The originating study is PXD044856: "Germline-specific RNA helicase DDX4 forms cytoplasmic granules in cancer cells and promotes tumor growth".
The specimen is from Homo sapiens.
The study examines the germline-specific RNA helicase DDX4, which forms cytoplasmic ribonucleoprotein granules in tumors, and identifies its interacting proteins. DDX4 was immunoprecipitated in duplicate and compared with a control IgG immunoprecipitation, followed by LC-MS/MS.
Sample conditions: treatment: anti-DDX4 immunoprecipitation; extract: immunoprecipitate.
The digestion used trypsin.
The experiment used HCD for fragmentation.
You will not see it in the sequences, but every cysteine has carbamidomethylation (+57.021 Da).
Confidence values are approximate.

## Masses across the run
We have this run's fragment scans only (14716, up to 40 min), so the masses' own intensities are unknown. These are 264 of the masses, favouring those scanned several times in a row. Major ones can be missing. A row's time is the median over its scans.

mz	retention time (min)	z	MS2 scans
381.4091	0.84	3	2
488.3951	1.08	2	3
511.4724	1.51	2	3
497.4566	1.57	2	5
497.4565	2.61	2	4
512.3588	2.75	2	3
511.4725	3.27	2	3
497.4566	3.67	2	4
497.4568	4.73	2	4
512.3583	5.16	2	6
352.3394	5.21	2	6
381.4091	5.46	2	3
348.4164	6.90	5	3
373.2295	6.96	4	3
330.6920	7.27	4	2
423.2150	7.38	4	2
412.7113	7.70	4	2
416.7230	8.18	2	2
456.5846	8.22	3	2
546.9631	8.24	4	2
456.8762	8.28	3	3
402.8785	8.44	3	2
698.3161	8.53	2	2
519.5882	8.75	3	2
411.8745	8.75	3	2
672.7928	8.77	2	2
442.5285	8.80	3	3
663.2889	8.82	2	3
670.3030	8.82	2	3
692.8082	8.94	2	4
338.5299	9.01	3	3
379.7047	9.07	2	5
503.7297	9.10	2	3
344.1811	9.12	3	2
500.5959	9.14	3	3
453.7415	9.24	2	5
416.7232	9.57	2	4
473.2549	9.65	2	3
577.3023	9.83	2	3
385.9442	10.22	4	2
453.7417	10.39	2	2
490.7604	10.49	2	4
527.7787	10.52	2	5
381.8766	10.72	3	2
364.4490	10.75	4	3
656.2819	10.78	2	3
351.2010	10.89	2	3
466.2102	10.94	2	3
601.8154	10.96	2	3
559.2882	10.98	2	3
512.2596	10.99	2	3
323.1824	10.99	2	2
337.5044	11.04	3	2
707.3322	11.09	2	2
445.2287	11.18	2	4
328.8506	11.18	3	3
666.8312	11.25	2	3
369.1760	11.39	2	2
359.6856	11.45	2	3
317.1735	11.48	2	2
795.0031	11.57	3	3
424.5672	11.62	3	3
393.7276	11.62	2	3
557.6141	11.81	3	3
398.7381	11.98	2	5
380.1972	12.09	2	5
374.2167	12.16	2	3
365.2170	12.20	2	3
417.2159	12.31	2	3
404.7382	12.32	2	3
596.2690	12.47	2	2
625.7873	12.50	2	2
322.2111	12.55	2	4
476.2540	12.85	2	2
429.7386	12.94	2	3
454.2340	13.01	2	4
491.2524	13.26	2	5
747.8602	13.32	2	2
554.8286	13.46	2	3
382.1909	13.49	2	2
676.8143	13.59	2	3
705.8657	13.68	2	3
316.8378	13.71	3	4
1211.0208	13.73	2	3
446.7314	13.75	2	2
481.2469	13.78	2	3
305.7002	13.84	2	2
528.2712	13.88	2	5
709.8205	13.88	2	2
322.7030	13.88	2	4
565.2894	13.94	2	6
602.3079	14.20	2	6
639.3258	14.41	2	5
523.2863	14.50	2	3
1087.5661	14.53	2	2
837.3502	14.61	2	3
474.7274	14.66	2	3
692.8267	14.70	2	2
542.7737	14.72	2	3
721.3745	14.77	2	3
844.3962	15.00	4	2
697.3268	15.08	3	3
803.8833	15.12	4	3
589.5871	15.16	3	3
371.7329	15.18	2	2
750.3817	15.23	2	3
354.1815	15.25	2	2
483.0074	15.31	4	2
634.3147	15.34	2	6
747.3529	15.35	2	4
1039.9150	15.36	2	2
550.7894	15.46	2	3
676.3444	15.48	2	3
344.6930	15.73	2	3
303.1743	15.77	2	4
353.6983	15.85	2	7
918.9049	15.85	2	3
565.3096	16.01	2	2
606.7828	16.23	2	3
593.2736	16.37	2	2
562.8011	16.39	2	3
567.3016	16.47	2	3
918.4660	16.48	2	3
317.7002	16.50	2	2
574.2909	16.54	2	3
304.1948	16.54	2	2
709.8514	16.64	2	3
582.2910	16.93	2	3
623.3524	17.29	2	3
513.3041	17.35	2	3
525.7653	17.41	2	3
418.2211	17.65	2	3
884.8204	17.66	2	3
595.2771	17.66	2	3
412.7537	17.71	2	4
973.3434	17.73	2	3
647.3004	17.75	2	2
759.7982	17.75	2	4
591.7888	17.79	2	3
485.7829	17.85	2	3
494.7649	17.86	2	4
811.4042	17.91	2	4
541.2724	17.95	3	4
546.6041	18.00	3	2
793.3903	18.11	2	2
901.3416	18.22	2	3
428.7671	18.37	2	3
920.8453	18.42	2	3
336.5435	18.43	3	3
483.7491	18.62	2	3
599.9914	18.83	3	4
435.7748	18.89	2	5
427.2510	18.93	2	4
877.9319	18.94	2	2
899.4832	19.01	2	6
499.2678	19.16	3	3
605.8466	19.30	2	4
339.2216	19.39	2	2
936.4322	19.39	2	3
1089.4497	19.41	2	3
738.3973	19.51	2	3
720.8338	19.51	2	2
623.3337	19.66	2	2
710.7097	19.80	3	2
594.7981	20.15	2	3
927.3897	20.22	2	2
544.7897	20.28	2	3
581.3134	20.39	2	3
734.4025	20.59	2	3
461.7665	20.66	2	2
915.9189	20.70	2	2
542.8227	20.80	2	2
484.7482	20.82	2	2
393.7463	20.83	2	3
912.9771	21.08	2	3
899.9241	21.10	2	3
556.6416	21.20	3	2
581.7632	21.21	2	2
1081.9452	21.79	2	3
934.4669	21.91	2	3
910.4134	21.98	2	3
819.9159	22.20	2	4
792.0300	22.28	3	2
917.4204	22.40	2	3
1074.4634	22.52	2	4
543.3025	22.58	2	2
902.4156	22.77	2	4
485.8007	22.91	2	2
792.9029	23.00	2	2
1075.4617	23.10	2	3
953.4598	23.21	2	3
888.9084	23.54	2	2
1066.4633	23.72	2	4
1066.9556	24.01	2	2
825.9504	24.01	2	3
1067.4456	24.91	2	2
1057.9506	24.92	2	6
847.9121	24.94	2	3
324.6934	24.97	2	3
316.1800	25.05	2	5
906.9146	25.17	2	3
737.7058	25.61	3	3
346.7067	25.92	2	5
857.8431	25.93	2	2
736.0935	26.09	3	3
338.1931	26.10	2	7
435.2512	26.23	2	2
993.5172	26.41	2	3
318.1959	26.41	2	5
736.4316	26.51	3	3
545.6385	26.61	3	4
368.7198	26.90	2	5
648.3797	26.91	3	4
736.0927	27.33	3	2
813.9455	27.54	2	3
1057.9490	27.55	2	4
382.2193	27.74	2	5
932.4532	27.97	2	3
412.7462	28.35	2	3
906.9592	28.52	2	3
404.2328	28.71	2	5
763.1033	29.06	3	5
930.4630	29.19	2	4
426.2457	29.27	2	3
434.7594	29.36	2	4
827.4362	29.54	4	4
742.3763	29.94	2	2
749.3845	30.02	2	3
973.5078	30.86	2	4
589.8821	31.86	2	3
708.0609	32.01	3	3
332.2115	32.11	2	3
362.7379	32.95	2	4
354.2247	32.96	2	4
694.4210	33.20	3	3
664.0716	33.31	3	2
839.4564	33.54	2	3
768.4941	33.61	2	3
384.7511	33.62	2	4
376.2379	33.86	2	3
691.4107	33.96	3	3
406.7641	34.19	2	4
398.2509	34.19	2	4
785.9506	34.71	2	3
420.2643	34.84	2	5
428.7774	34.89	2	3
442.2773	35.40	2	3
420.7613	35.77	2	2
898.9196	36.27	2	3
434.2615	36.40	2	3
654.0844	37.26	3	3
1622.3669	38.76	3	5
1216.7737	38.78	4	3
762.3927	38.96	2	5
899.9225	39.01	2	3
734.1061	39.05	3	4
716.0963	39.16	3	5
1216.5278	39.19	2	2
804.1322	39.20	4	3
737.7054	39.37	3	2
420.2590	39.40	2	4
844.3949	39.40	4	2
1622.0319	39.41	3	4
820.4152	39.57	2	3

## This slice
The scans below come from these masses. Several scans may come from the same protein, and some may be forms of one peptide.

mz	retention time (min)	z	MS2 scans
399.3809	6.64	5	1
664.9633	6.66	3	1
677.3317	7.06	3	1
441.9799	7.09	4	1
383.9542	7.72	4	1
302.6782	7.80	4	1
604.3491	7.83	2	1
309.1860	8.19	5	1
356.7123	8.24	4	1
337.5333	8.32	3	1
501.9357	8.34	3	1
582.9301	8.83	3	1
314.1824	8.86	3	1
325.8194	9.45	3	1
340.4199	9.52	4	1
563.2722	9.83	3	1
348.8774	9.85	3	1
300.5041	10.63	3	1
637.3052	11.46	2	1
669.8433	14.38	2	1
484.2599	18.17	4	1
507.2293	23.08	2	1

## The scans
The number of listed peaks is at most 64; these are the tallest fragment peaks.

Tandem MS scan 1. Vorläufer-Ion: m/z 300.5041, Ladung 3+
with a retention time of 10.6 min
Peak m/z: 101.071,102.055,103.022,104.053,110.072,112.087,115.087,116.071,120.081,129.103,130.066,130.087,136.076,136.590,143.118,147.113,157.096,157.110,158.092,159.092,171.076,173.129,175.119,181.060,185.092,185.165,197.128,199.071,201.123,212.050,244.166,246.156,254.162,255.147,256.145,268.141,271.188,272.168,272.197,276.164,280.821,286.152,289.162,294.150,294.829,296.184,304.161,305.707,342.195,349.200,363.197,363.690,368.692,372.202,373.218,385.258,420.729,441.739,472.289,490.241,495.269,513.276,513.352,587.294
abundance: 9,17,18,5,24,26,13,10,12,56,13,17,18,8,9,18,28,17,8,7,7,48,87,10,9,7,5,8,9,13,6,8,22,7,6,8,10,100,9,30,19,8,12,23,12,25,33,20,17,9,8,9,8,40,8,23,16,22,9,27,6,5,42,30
Hits: {"TTPTGGLPR": "highly likely, 90%"}
Peak annotations: immonium R-NH3 = 112.087, y2²⁺ = 136.590, y1-H2O = 157.110, y1-NH3 = 158.092, y1 = 175.119, b2-H2O = 185.092, y2-H2O = 254.162, y2-NH3 = 255.147, y2 = 272.168, precursor-NH3³⁺ = 294.829, y7²⁺ = 349.200, y3 = 385.258

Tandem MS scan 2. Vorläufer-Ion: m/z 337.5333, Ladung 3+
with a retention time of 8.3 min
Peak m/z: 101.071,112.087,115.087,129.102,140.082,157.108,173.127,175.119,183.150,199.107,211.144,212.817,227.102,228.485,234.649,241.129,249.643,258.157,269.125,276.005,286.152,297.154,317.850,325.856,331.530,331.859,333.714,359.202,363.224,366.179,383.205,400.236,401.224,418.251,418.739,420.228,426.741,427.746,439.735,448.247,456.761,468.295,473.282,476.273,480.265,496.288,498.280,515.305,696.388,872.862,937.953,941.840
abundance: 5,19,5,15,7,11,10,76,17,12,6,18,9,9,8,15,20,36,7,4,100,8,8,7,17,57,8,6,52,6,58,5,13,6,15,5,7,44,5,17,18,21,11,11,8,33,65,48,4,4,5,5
Hits: {"REPLPSRR": "almost certain, 99%"}
Peak annotations: immonium R-NH3 = 112.087, y1-H2O = 157.108, y1 = 175.119, internal PL-CO = 183.150, internal EP-CO = 199.107, internal PL = 211.144, internal EP = 227.102, y4-NH3²⁺ = 249.643, y4²⁺ = 258.157, b2-NH3 = 269.125, b2 = 286.152, precursor-H2O³⁺ = 331.530, precursor-NH3³⁺ = 331.859, y6²⁺ = 363.224, b3-NH3 = 366.179, b3 = 383.205, y3-NH3 = 401.224, y3 = 418.251, b7²⁺ = 418.739, y7²⁺ = 427.746, a4 = 468.295, b4 = 496.288, y4-NH3 = 498.280, y4 = 515.305

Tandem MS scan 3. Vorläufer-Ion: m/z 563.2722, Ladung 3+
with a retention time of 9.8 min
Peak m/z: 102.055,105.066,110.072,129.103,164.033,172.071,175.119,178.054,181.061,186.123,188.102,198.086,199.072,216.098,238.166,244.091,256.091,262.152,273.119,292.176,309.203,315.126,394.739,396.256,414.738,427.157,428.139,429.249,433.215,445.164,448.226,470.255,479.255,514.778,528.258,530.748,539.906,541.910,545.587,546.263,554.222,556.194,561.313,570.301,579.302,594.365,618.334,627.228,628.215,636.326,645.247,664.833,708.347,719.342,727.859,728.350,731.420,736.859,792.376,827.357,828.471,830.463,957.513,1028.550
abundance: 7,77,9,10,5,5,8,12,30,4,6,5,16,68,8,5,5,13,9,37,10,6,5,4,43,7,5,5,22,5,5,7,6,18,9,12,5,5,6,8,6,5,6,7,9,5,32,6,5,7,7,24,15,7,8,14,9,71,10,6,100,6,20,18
Hits: {"SQGSGNEAEPLGKGNSR": "almost certain, 99%"}
Peak annotations: immonium E = 102.055, internal GN = 172.071, y1 = 175.119, internal GK = 186.123, a2 = 188.102, b2-H2O = 198.086, b2-NH3 = 199.072, b2 = 216.098, internal NE = 244.091, b3-NH3 = 256.091, y2 = 262.152, b3 = 273.119, y8²⁺ = 414.738, y4 = 433.215, y9-H2O²⁺ = 470.255, y10²⁺ = 514.778, y5 = 561.313, y11-H2O²⁺ = 570.301, y11²⁺ = 579.302, y6 = 618.334, y12²⁺ = 636.326, y13²⁺ = 664.833, y14²⁺ = 708.347, y15-H2O²⁺ = 727.859, y15-NH3²⁺ = 728.350, y7 = 731.420, y15²⁺ = 736.859, y16-NH3²⁺ = 792.376, y8 = 828.471, y9 = 957.513, y10 = 1028.550

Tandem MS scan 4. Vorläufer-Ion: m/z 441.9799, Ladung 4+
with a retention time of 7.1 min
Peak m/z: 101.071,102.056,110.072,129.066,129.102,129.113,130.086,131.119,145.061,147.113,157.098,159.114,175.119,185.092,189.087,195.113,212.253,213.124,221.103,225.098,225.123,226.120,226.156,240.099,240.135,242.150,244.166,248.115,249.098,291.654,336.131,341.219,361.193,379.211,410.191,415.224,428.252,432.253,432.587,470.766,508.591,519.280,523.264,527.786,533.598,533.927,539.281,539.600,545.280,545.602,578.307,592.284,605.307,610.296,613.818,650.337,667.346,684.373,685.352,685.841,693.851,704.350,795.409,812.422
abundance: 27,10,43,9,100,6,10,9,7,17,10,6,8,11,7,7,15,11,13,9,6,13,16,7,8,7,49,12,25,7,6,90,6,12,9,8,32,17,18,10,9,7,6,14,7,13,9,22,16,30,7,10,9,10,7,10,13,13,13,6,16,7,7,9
Hits: {"LQHSGSTNKQQQSPPK": "almost certain, 99%"}
Peak annotations: immonium Q = 101.071, immonium H = 110.072, y1-H2O = 129.102, y1-NH3 = 130.086, internal SG = 145.061, y1 = 147.113, internal SP-CO = 157.098, internal SP = 185.092, internal ST = 189.087, internal PP = 195.113, internal HS = 225.098, b2-NH3 = 225.123, y2-H2O = 226.156, b2 = 242.150, y2 = 244.166, y3 = 341.219, b3 = 379.211, y4 = 428.252, y8²⁺ = 470.766, y14³⁺ = 508.591, b5 = 523.264, y9²⁺ = 527.786, y5-NH3 = 539.281, y10²⁺ = 578.307, b6-H2O = 592.284, b11²⁺ = 605.307, b6 = 610.296, y12²⁺ = 650.337, y6-NH3 = 667.346, y6 = 684.373, y13²⁺ = 693.851, y7-NH3 = 795.409, y7 = 812.422

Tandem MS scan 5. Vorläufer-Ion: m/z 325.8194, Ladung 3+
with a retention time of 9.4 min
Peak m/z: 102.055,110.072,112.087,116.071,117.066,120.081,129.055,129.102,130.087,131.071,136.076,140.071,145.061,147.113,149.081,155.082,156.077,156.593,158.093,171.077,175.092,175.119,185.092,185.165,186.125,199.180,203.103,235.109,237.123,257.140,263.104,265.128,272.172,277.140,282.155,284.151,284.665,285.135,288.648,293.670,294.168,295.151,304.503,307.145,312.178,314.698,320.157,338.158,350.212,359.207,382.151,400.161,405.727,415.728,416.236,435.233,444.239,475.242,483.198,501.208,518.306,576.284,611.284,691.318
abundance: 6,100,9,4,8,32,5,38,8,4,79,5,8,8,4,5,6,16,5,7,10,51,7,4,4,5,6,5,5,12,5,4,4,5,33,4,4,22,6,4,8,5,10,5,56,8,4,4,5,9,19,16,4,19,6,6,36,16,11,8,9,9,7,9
Hits: {"HFDTYHR": "almost certain, 98%"}
Peak annotations: immonium H = 110.072, immonium R-NH3 = 112.087, immonium F = 120.081, immonium Y = 136.076, y2²⁺ = 156.593, y1-NH3 = 158.093, y1 = 175.119, internal FD-CO = 235.109, a2 = 257.140, internal FD = 263.104, b2 = 285.135, y4²⁺ = 288.648, y2-H2O = 294.168, y2-NH3 = 295.151, y2 = 312.178, b3-H2O = 382.151, b3 = 400.161, y3 = 475.242, b4-H2O = 483.198, b4 = 501.208, y4 = 576.284, y5 = 691.318

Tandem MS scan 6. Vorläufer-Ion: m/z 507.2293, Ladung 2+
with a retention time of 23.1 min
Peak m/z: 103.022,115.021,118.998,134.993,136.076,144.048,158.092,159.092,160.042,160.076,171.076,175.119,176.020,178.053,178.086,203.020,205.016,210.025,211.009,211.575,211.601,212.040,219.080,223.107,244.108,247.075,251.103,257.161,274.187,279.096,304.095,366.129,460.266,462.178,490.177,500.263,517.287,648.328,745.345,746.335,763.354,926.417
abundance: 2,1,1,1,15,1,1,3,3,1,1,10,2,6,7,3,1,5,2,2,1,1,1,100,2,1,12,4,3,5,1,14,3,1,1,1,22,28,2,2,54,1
Hits: {"SYDMGWVR": "almost certain, 99%"}
Peak annotations: immonium Y = 136.076, y1-NH3 = 158.092, immonium W = 159.092, y1 = 175.119, internal DM-CO = 219.080, a2 = 223.107, internal GW = 244.108, internal DM = 247.075, b2 = 251.103, y2-NH3 = 257.161, y2 = 274.187, internal YD = 279.096, internal DMG = 304.095, b3 = 366.129, y3 = 460.266, internal DMGW = 490.177, y4-NH3 = 500.263, y4 = 517.287, y5 = 648.328, y6-H2O = 745.345, y6 = 763.354, y7 = 926.417

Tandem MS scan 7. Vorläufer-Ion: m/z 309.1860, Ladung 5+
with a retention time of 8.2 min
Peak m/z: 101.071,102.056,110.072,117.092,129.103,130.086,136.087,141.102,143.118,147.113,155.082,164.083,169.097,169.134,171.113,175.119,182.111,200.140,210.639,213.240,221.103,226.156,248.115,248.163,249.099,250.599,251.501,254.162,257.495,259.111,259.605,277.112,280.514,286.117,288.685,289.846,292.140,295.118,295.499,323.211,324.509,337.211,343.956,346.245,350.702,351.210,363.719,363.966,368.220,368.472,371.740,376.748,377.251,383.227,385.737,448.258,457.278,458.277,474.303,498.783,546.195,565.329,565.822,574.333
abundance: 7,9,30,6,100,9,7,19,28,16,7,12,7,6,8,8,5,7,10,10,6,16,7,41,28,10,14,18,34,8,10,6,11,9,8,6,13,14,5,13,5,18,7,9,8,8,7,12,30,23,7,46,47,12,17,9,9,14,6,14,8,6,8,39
Hits: {"APPKPRPPPEQAKK as its M+1 isotope": "highly likely, 85%"}
Peak annotations: immonium Q = 101.071, immonium E = 102.056, y1-H2O = 129.103, y1-NH3 = 130.086, a2 = 141.102, y1 = 147.113, b2 = 169.097, y3 = 346.245, y6²⁺ = 350.702, y10³⁺ = 383.227, y4-NH3 = 457.278, y12³⁺ = 458.277, y4 = 474.303, y10-H2O²⁺ = 565.329, y10-NH3²⁺ = 565.822, y10²⁺ = 574.333

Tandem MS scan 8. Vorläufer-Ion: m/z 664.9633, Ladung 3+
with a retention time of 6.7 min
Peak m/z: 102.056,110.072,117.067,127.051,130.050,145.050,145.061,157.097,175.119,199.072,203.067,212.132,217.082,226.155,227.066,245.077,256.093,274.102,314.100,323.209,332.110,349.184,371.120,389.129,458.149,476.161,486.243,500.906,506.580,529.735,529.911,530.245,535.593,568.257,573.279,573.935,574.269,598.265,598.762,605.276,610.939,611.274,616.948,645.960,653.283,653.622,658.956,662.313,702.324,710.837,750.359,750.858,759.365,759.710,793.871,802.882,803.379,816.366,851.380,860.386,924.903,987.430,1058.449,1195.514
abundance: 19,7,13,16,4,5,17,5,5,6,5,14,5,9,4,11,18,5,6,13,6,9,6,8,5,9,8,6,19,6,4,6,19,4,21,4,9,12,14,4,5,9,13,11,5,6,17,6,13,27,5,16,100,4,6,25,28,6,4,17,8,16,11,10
Hits: {"GSEDSPPKHAGNNESHSSR": "almost certain, 99%"}
Peak annotations: immonium E = 102.056, immonium H = 110.072, a2 = 117.067, b2-H2O = 127.051, b2 = 145.061, y1 = 175.119, internal SE-H2O = 199.072, internal DS = 203.067, internal SE = 217.082, internal PK = 226.155, internal ED-H2O = 227.066, internal ED = 245.077, b3-H2O = 256.093, b3 = 274.102, internal SED-H2O = 314.100, internal PPK = 323.209, internal SED = 332.110, y3 = 349.184, b4-H2O = 371.120, b4 = 389.129, b5-H2O = 458.149, b5 = 476.161, y4 = 486.243, y10²⁺ = 529.735, y5 = 573.279, y16³⁺ = 573.935, y11²⁺ = 598.265, y11²⁺ M+1 = 598.762, y17³⁺ = 616.948, y18³⁺ = 645.960, precursor-H2O³⁺ = 658.956, y12²⁺ = 662.313, y6 = 702.324, y13²⁺ = 710.837, y14-H2O²⁺ = 750.359, y14-NH3²⁺ = 750.858, y14²⁺ = 759.365, y15-H2O²⁺ = 793.871, y15²⁺ = 802.882, y15²⁺ M+1 = 803.379, y7 = 816.366, y16-H2O²⁺ = 851.380, y16²⁺ = 860.386, y17²⁺ = 924.903, y9 = 987.430, y10 = 1058.449, y11 = 1195.514

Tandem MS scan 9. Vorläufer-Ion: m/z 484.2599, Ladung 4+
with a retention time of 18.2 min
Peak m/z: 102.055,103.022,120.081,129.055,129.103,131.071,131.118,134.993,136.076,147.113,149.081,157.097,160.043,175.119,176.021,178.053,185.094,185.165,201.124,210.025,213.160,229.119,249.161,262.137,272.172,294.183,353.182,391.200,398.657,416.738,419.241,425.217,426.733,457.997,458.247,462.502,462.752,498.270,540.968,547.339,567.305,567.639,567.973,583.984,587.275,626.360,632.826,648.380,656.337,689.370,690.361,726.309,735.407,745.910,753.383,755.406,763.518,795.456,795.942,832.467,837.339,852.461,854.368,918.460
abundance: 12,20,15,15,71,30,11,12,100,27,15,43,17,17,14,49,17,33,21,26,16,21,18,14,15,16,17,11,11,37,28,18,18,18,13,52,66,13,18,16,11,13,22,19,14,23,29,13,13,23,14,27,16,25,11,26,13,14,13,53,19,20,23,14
Hits: {"SPESRPSVVYPSTKFPR": "almost certain, 99%"}
Peak annotations: immonium E = 102.055, immonium F = 120.081, immonium Y = 136.076, a2 = 157.097, y1 = 175.119, b2 = 185.094, y2 = 272.172, y7²⁺ = 416.738, y3 = 419.241, y16⁴⁺ = 462.502, y16⁴⁺ M+1 = 462.752, y8²⁺ = 498.270, y14³⁺ = 540.968, y4 = 547.339, y15³⁺ = 583.984, y5 = 648.380, y6 = 735.407, y7 = 832.467

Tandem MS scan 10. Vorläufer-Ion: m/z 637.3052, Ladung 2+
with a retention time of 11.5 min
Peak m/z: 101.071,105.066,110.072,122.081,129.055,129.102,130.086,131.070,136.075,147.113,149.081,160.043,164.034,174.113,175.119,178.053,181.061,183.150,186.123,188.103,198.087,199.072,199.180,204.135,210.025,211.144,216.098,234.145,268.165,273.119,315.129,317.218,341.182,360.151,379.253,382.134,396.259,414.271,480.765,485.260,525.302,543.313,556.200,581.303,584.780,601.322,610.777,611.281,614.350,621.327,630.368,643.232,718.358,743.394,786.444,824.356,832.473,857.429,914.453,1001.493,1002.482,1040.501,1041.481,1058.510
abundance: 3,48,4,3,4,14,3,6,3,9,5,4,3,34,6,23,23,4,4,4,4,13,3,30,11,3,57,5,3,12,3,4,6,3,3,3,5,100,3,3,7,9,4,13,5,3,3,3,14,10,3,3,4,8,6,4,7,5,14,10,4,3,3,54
Against scan 3, the neutral mass is about 414.20 Da lighter. The peaks in common include scan 3's b2 and b3. Moved by the same mass: scan 3's y5 to 147.113 (y1 here), y6 to 204.135 (y2 here), y7 to 317.218 (y3 here), y8 to 414.271 (y4 here), y9 to 543.313 (y5 here).
Hits: {"SQGSGNEAEPLGK": "almost certain, 99%"}
Peak annotations: immonium Q = 101.071, y1-H2O = 129.102, y1-NH3 = 130.086, y1 = 147.113, internal PL-CO = 183.150, y2-H2O = 186.123, a2 = 188.103, b2-H2O = 198.087, b2-NH3 = 199.072, y2 = 204.135, internal PL = 211.144, b2 = 216.098, internal PLG = 268.165, b3 = 273.119, internal NEA = 315.129, y3 = 317.218, b4 = 360.151, y4-H2O = 396.259, y4 = 414.271, y5-H2O = 525.302, y5 = 543.313, y12-H2O²⁺ = 584.780, y6 = 614.350, b7-NH3 = 643.232, y7 = 743.394, y8 = 857.429, y9 = 914.453, y10 = 1001.493, y11-H2O = 1040.501, y11-NH3 = 1041.481, y11 = 1058.510

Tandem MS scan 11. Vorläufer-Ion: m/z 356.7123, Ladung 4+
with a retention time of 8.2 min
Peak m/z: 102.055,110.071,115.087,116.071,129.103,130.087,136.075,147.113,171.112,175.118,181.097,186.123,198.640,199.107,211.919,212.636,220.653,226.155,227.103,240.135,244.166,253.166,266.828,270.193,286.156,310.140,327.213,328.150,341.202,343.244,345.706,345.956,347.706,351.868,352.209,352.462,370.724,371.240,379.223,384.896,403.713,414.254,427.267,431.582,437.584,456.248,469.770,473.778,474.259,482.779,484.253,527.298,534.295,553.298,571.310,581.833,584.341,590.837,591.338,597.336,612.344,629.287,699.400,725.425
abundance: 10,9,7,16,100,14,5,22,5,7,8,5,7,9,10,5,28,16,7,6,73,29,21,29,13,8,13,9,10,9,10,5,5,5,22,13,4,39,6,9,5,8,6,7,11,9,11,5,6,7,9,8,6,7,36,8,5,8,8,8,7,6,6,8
Hits: {"IRTPEKKPTEPK": "almost certain, 99%"}
Peak annotations: immonium E = 102.055, y1-H2O = 129.103, y1-NH3 = 130.087, y1 = 147.113, internal TP-CO = 171.112, internal TP-H2O = 181.097, b3²⁺ = 186.123, internal TP = 199.107, y2-H2O = 226.155, internal PE = 227.103, y2 = 244.166, b2-NH3 = 253.166, b2 = 270.193, y5²⁺ = 286.156, internal TPE-H2O = 310.140, internal TPE = 328.150, y6-H2O²⁺ = 341.202, a3 = 343.244, y9³⁺ = 351.868, precursor-H2O⁴⁺ = 352.209, precursor-NH3⁴⁺ = 352.462, b3 = 371.240, y7²⁺ = 414.254, b7²⁺ = 427.267, y11³⁺ = 437.584, y4-H2O = 456.248, y8-H2O²⁺ = 469.770, y4 = 474.259, internal RTPE = 484.253, y9²⁺ = 527.298, y5-H2O = 553.298, y5 = 571.310, b10-H2O²⁺ = 581.833, b10²⁺ = 590.837, b10²⁺ M+1 = 591.338, b5 = 597.336, y6 = 699.400, b6 = 725.425

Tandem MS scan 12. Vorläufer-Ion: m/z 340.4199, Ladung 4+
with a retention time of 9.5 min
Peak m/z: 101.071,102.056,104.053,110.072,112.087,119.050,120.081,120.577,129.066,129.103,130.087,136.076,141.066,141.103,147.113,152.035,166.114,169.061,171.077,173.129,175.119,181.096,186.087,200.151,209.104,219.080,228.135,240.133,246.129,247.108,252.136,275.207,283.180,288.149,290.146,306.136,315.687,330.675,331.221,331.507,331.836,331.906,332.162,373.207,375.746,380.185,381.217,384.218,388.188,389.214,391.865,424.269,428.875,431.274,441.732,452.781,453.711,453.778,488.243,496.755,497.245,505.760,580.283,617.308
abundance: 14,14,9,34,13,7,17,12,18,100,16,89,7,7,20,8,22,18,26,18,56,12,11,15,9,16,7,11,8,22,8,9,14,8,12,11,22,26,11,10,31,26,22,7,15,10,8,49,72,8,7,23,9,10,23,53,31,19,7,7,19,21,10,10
Hits: {"GQYQDHAIDRR": "almost certain, 99%"}
Peak annotations: immonium Q = 101.071, immonium H = 110.072, immonium R-NH3 = 112.087, immonium Y = 136.076, y2²⁺ = 166.114, b2-NH3 = 169.061, y1 = 175.119, b2 = 186.087, y5²⁺ = 315.687, y2 = 331.221, y6²⁺ = 384.218, y9³⁺ = 391.865, y7²⁺ = 441.732, y8-H2O²⁺ = 496.755, y8-NH3²⁺ = 497.245, y8²⁺ = 505.760

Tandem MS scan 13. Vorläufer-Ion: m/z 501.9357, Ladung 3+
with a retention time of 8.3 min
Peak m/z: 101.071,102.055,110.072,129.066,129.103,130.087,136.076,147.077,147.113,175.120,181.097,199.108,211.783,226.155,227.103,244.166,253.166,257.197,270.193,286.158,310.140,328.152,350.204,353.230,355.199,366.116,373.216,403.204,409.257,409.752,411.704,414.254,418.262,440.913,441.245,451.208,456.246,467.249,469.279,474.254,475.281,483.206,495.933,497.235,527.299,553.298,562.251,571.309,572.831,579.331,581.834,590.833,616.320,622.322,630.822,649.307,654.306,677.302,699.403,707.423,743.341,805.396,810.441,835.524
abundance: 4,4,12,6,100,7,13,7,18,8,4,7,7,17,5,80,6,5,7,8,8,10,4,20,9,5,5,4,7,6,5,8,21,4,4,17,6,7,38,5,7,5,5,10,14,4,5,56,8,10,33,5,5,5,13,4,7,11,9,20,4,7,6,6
Relative to scan 11, the neutral mass is about 79.97 Da heavier. The peaks in common include scan 11's y1, y2, y4, y5, y5²⁺, y6, y7²⁺ and y9²⁺. Moved by the same mass, divided by the ion's charge: that scan's b3 to 451.208, b5 to 677.302, b6 to 805.396, b7²⁺ to 467.249, b10²⁺ to 630.822.
Hits: {"IRT[Phospho]PEKKPTEPK": "almost certain, 99%"}
Peak annotations: immonium E = 102.055, y1-H2O = 129.103, y1-NH3 = 130.087, y1 = 147.113, internal PT-H2O = 181.097, internal PT = 199.108, y2-H2O = 226.155, internal PE = 227.103, y2 = 244.166, b2-NH3 = 253.166, internal KK = 257.197, b2 = 270.193, y5²⁺ = 286.158, internal PTE-H2O = 310.140, internal PTE = 328.152, y6²⁺ = 350.204, b3-H3PO4 = 353.230, y3-H2O = 355.199, b6²⁺ = 403.204, y7²⁺ = 414.254, b7-H3PO4²⁺ = 418.262, b3 = 451.208, y4-H2O = 456.246, b7²⁺ = 467.249, precursor-H3PO4³⁺ = 469.279, y4 = 474.254, precursor-H2O³⁺ = 495.933, y9²⁺ = 527.299, y5-H2O = 553.298, y5 = 571.309, b5-H3PO4 = 579.331, b10-H3PO4²⁺ = 581.834, b10²⁺ = 630.822, a5 = 649.307, b5 = 677.302, y6 = 699.403, b6-H3PO4 = 707.423, b6 = 805.396

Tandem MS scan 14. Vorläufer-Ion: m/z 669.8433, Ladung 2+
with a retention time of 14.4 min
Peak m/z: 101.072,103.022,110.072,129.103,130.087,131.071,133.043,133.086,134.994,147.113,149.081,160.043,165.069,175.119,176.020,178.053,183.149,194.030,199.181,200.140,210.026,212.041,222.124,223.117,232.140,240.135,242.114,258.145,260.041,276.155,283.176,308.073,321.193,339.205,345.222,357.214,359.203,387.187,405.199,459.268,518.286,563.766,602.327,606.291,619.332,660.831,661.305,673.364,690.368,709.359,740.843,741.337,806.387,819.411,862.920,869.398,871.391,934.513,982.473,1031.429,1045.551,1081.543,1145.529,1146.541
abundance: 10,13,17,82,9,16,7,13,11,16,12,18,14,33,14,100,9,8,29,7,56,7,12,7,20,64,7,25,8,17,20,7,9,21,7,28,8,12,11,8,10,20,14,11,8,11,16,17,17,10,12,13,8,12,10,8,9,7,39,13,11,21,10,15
Hits: {"EKVYEATIEEK": "almost certain, 99%"}
Peak annotations: y1-H2O = 129.103, y1-NH3 = 130.087, y1 = 147.113, b2-H2O = 240.135, b2 = 258.145, y2 = 276.155, b3-H2O = 339.205, b3 = 357.214, y3-H2O = 387.187, y3 = 405.199, y4 = 518.286, y5 = 619.332, y6 = 690.368, y7 = 819.411, y8 = 982.473, y9 = 1081.543

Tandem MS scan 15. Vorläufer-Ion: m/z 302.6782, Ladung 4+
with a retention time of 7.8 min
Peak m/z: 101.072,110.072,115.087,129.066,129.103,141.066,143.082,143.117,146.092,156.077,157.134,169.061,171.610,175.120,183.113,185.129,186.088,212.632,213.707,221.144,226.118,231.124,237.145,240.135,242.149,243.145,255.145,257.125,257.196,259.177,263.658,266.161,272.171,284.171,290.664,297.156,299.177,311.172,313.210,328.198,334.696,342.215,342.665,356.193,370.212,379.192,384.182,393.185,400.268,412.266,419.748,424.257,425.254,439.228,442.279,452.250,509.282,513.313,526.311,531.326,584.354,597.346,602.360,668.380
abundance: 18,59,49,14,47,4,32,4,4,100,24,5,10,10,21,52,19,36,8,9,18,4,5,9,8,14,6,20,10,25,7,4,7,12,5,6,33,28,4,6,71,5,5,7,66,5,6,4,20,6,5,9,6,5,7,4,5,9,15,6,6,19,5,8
Hits: {"IAGQVAAANKKH": "almost certain, 99%"}
Peak annotations: immonium Q = 101.072, immonium H = 110.072, internal AA-CO = 115.087, internal AG = 129.066, internal AA = 143.082, y1 = 156.077, a2 = 157.134, b2 = 185.129, internal GQ = 186.088, b3 = 242.149, internal NK = 243.145, y4-NH3²⁺ = 255.145, internal AGQ = 257.125, internal KK = 257.196, y4²⁺ = 263.658, y2-H2O = 266.161, y2 = 284.171, y5-NH3²⁺ = 290.664, y5²⁺ = 299.177, y6²⁺ = 334.696, a4 = 342.215, internal AGQV = 356.193, b4 = 370.212, y3 = 412.266, y8²⁺ = 419.748, internal ANKK = 442.279, b5-NH3 = 452.250, y4-NH3 = 509.282, y4 = 526.311, y5 = 597.346, y6 = 668.380

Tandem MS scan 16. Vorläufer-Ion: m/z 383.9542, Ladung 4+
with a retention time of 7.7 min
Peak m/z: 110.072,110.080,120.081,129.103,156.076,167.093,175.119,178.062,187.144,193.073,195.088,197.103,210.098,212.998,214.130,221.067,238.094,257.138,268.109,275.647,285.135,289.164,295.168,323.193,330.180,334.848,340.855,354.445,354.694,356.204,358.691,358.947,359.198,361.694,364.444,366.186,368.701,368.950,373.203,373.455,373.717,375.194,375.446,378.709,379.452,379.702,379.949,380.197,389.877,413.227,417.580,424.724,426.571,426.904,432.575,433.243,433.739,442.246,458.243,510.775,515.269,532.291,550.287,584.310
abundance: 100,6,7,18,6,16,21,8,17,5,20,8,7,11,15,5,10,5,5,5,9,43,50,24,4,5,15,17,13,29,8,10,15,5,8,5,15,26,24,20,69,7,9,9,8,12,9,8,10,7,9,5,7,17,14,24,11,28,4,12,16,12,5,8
Hits: {"[Carbamyl]-GHKFHHTIGGSRR": "more likely than not, 80%"}
Peak annotations: immonium H = 110.072, immonium F = 120.081, y1 = 175.119, a2 = 210.098, b2 = 238.094, internal FH-CO = 257.138, internal FH = 285.135, y8³⁺ = 295.168, y6²⁺ = 323.193, y9³⁺ = 340.855, y12⁴⁺ = 358.947, y12⁴⁺ M+1 = 359.198, b3 = 366.186, y7²⁺ = 373.717, precursor-H2O⁴⁺ = 379.452, precursor-NH3⁴⁺ = 379.702, precursor-NH3⁴⁺ M+1 = 379.949, precursor-NH3⁴⁺ M+2 = 380.197, y10³⁺ = 389.877, internal HKF = 413.227, y11³⁺ = 432.575, y8-H2O²⁺ = 433.243, y8-NH3²⁺ = 433.739, y8²⁺ = 442.246, y4-NH3 = 458.243, y9²⁺ = 510.775, y5-NH3 = 515.269, y5 = 532.291, internal HKFH = 550.287, y10²⁺ = 584.310

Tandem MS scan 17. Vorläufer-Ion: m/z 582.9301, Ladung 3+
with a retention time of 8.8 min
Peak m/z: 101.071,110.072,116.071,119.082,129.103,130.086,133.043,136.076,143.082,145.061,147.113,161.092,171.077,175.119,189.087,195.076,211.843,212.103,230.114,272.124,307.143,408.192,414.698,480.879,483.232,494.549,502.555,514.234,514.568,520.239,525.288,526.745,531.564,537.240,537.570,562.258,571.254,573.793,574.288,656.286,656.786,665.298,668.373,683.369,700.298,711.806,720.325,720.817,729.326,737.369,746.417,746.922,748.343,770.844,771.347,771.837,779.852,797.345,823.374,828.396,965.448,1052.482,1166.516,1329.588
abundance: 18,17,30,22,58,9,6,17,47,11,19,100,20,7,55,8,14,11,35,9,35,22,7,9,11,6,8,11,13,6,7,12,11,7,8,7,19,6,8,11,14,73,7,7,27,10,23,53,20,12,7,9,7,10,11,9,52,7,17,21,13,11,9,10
Hits: {"TSTQYNSHKEYTCK": "almost certain, 99%"}
Peak annotations: immonium Q = 101.071, immonium H = 110.072, y1-H2O = 129.103, y1-NH3 = 130.086, immonium C(cam) = 133.043, immonium Y = 136.076, y1 = 147.113, a2 = 161.092, b2-H2O = 171.077, b2 = 189.087, internal TQ-H2O = 212.103, internal TQ = 230.114, b3-H2O = 272.124, y2 = 307.143, y3 = 408.192, y6²⁺ = 414.698, y7²⁺ = 483.232, y12³⁺ = 520.239, y8²⁺ = 526.745, y4 = 571.254, y10-H2O²⁺ = 656.286, y10-NH3²⁺ = 656.786, y10²⁺ = 665.298, y5 = 700.298, y11-H2O²⁺ = 720.325, b12²⁺ = 720.817, y11²⁺ = 729.326, y12-H2O²⁺ = 770.844, y12-NH3²⁺ = 771.347, y12²⁺ = 779.852, y13²⁺ = 823.374, y6 = 828.396, y7 = 965.448, y8 = 1052.482, y9 = 1166.516, y10 = 1329.588

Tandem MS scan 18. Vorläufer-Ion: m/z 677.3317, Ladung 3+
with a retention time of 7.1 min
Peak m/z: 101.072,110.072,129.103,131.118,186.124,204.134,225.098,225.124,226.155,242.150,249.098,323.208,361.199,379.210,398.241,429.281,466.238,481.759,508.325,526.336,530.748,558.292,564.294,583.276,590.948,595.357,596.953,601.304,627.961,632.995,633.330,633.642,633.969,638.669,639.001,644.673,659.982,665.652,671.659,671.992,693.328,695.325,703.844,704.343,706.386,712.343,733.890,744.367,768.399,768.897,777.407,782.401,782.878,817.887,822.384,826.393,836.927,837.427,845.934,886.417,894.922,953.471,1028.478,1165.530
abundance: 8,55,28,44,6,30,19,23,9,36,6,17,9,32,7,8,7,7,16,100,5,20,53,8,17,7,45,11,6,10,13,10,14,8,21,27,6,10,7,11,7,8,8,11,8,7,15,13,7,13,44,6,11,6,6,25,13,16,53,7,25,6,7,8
Against scan 4, this peptide measures about 265.08 Da heavier. Recurring here: scan 4's b2 and b3. Moved by the same mass, divided by the ion's charge: that scan's y4 to 693.328 (y6 here), y12²⁺ to 782.878 (y14²⁺ here), y13²⁺ to 826.393 (y15²⁺ here), y14³⁺ to 596.953 (y16³⁺ here).
Hits: {"LQHSGSTNKQQQS[Phospho]PPKGK": "highly likely, 90%"}
Peak annotations: immonium Q = 101.072, immonium H = 110.072, y1-H2O = 129.103, y2-H2O = 186.124, y2 = 204.134, internal HS = 225.098, b2-NH3 = 225.124, internal PK = 226.155, b2 = 242.150, internal PPK = 323.208, b3-H2O = 361.199, b3 = 379.210, y4 = 429.281, b4 = 466.238, y5 = 526.336, y9-NH3²⁺ = 530.748, y6-H3PO4 = 595.357, y16³⁺ = 596.953, precursor-H3PO4³⁺ = 644.673, precursor-NH3³⁺ = 671.659, precursor-NH3³⁺ M+1 = 671.992, y6 = 693.328, b13-H3PO4²⁺ = 703.844, b13-H3PO4²⁺ M+1 = 704.343, y14-H3PO4²⁺ = 733.890, y15-H3PO4²⁺ = 777.407, y14²⁺ = 782.878, y15-NH3²⁺ = 817.887, y15²⁺ = 826.393, y16-H3PO4²⁺ = 845.934, y16-NH3²⁺ = 886.417, y16²⁺ = 894.922, b9 = 953.471

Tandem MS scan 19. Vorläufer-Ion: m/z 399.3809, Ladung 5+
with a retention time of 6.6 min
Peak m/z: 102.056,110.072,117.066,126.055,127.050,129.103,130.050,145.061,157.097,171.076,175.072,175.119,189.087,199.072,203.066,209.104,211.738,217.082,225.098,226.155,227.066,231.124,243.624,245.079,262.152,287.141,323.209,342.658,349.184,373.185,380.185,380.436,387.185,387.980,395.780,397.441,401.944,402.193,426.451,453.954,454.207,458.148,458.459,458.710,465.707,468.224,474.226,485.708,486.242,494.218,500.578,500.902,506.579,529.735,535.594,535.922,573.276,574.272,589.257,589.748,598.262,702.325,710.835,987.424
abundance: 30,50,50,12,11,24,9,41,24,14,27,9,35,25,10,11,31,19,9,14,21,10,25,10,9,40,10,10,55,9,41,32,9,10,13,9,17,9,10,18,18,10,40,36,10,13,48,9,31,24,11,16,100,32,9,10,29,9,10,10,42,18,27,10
Same neutral mass as scan 8, in a different charge state and at about the same time. Shared peaks include that scan's y3, y4, y5, y6, y9, y10²⁺, y11²⁺ and y13²⁺.
Hits: {"GSEDSPPKHAGNNESHSSR": "almost certain, 99%"}
Peak annotations: immonium E = 102.056, immonium H = 110.072, a2 = 117.066, b2-H2O = 127.050, b2 = 145.061, internal SS = 175.072, y1 = 175.119, internal SE-CO = 189.087, internal SE-H2O = 199.072, internal DS = 203.066, internal HA = 209.104, internal SE = 217.082, internal SH = 225.098, internal PK = 226.155, internal ED-H2O = 227.066, y4²⁺ = 243.624, internal ED = 245.079, y2 = 262.152, y5²⁺ = 287.141, internal PPK = 323.209, y6-H2O²⁺ = 342.658, y3 = 349.184, y18⁵⁺ = 387.980, precursor-H2O⁵⁺ = 395.780, b5-H2O = 458.148, y8²⁺ = 465.707, y4-H2O = 468.224, y13³⁺ = 474.226, y9-NH3²⁺ = 485.708, y4 = 486.242, y9²⁺ = 494.218, y14³⁺ = 506.579, y10²⁺ = 529.735, y15³⁺ = 535.594, y5 = 573.276, b12²⁺ = 589.257, y11-NH3²⁺ = 589.748, y11²⁺ = 598.262, y6 = 702.325, y13²⁺ = 710.835, y9 = 987.424

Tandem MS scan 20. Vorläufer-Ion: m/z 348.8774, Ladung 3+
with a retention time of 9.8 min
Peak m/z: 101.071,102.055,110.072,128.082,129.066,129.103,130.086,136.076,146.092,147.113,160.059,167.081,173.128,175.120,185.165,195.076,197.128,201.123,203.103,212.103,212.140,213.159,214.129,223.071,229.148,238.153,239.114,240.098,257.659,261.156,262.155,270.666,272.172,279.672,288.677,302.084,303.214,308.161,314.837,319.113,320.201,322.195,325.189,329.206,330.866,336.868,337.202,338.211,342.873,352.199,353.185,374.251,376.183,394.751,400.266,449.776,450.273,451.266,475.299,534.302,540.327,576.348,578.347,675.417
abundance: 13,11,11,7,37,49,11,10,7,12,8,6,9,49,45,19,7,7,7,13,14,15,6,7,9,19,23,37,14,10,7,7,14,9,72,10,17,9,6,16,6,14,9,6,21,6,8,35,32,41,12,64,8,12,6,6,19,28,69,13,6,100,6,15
Hits: {"QQLVTTAKR": "almost certain, 99%"}
Peak annotations: a1 = 101.071, internal VT-CO = 173.128, y1 = 175.120, internal LV-CO = 185.165, internal VT = 201.123, internal TT = 203.103, internal LV = 213.159, y4-H2O²⁺ = 229.148, y4²⁺ = 238.153, b2-H2O = 239.114, b2-NH3 = 240.098, y5-H2O²⁺ = 279.672, y5²⁺ = 288.677, y2 = 303.214, y6-H2O²⁺ = 329.206, y6²⁺ = 338.211, precursor-H2O³⁺ = 342.873, b3-H2O = 352.199, b3-NH3 = 353.185, y3 = 374.251, y7²⁺ = 394.751, y8-H2O²⁺ = 449.776, y8-NH3²⁺ = 450.273, b4-H2O = 451.266, y4 = 475.299, y5 = 576.348, y6 = 675.417

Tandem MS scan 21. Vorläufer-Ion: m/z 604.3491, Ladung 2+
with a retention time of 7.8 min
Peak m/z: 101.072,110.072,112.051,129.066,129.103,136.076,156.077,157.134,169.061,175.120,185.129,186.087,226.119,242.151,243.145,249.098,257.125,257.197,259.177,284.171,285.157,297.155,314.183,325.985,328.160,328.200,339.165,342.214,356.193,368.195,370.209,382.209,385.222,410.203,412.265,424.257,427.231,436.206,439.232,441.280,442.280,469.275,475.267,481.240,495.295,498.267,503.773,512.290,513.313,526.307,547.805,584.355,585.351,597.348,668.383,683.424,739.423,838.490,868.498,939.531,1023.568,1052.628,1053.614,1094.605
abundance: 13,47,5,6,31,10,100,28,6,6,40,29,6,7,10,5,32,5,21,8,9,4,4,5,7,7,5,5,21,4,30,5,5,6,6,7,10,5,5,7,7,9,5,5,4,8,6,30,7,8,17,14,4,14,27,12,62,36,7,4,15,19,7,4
Same neutral mass as scan 15, at another charge and at about the same time. The peaks in common include scan 15's b3, b4, y1, y2, y3, y4, y5 and y6.
Hits: {"IAGQVAAANKKH": "almost certain, 99%"}
Peak annotations: immonium Q = 101.072, immonium H = 110.072, internal AG = 129.066, y1 = 156.077, a2 = 157.134, b2 = 185.129, internal GQ = 186.087, b3 = 242.151, internal NK = 243.145, internal AGQ = 257.125, internal KK = 257.197, y2 = 284.171, internal GQV = 285.157, internal ANK = 314.183, internal AAAN = 328.160, a4 = 342.214, internal AGQV = 356.193, b4 = 370.209, internal AANK = 385.222, y3 = 412.265, a5 = 441.280, internal ANKK = 442.280, b5 = 469.275, y9-NH3²⁺ = 475.267, y10-NH3²⁺ = 503.773, y10²⁺ = 512.290, y4 = 526.307, y11²⁺ = 547.805, y5 = 597.348, y6 = 668.383, y7 = 739.423, y8 = 838.490, y10 = 1023.568, b11 = 1052.628, y11 = 1094.605

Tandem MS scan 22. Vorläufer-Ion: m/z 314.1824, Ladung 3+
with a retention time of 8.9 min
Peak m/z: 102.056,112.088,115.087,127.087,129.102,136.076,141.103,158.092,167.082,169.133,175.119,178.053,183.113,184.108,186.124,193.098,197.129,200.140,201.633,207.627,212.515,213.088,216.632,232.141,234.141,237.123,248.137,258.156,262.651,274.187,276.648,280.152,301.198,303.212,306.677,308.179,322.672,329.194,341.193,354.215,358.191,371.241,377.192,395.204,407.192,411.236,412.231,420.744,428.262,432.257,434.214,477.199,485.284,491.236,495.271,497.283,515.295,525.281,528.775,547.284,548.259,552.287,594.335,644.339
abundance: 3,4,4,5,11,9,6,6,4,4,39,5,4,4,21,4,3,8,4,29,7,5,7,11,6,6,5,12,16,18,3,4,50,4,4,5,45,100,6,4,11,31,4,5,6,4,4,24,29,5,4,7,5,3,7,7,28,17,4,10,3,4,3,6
Hits: {"R[Methyl]SAPSGPVR": "highly likely, 90%"}
Peak annotations: immonium R-NH3 = 112.088, y1-NH3 = 158.092, internal PV-CO = 169.133, y1 = 175.119, y3²⁺ = 186.124, internal PV = 197.129, b5-H2O²⁺ = 248.137, b2 = 258.156, y2 = 274.187, b6-H2O²⁺ = 276.648, a3 = 301.198, y6²⁺ = 306.677, precursor-H2O³⁺ = 308.179, b3 = 329.194, y3-NH3 = 354.215, y3 = 371.241, y4-NH3 = 411.236, y4 = 428.262, b5-H2O = 495.271, y5-H2O = 497.283, y5 = 515.295, b6-H2O = 552.287, y6-H2O = 594.335

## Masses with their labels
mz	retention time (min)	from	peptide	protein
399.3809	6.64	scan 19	GSEDSPPKHAGNNESHSSR	PTDSS1
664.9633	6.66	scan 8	GSEDSPPKHAGNNESHSSR	PTDSS1
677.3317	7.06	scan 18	LQHSGSTNKQQQS[Phospho]PPKGK	HELZ
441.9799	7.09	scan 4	LQHSGSTNKQQQSPPK	HELZ
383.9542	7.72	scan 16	[Carbamyl]-GHKFHHTIGGSRR (uncertain)	RPL15, if the peptide is right
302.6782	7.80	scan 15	IAGQVAAANKKH	RPS19
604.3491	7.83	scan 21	IAGQVAAANKKH	RPS19
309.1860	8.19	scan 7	APPKPRPPPEQAKK as its M+1 isotope	HELZ
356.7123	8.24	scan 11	IRTPEKKPTEPK	HELZ
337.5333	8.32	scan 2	REPLPSRR	RBMX (or a close relative)
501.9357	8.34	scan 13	IRT[Phospho]PEKKPTEPK	HELZ
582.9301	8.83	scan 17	TSTQYNSHKEYTCK	-
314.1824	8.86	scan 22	R[Methyl]SAPSGPVR	RBMX
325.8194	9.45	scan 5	HFDTYHR	PKP2
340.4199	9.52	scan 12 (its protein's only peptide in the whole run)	GQYQDHAIDRR	SAFB2 (rests on one peptide)
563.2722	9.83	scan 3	SQGSGNEAEPLGKGNSR	SPATS2L
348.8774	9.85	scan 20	QQLVTTAKR	HELZ
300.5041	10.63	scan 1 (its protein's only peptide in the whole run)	TTPTGGLPR	IKZF5 (rests on one peptide)
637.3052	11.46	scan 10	SQGSGNEAEPLGK	SPATS2L
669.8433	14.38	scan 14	EKVYEATIEEK	HELZ
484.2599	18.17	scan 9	SPESRPSVVYPSTKFPR	HELZ
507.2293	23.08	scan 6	SYDMGWVR	-

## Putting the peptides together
- Scans 2 and 22: 2 peptides of RNA-binding motif protein, X chromosome (RBMX, P38159). These scans cover residues 164-172 and 196-203 of its 391 residues. 1 of the peptides could also come from a close relative.
- Scans 3 and 10: 2 peptides of SPATS2-like protein (SPATS2L, Q9NUQ6). These scans cover residues 452-468 of its 558 residues.
- Scans 4, 7, 9, 11, 13, 14, 18 and 20: 7 peptides of Probable helicase with zinc finger domain (HELZ, P42694). These scans cover residues 397-405, 552-562, 1114-1131, 1294-1305, 1317-1333 and 1902-1915 of its 1942 residues.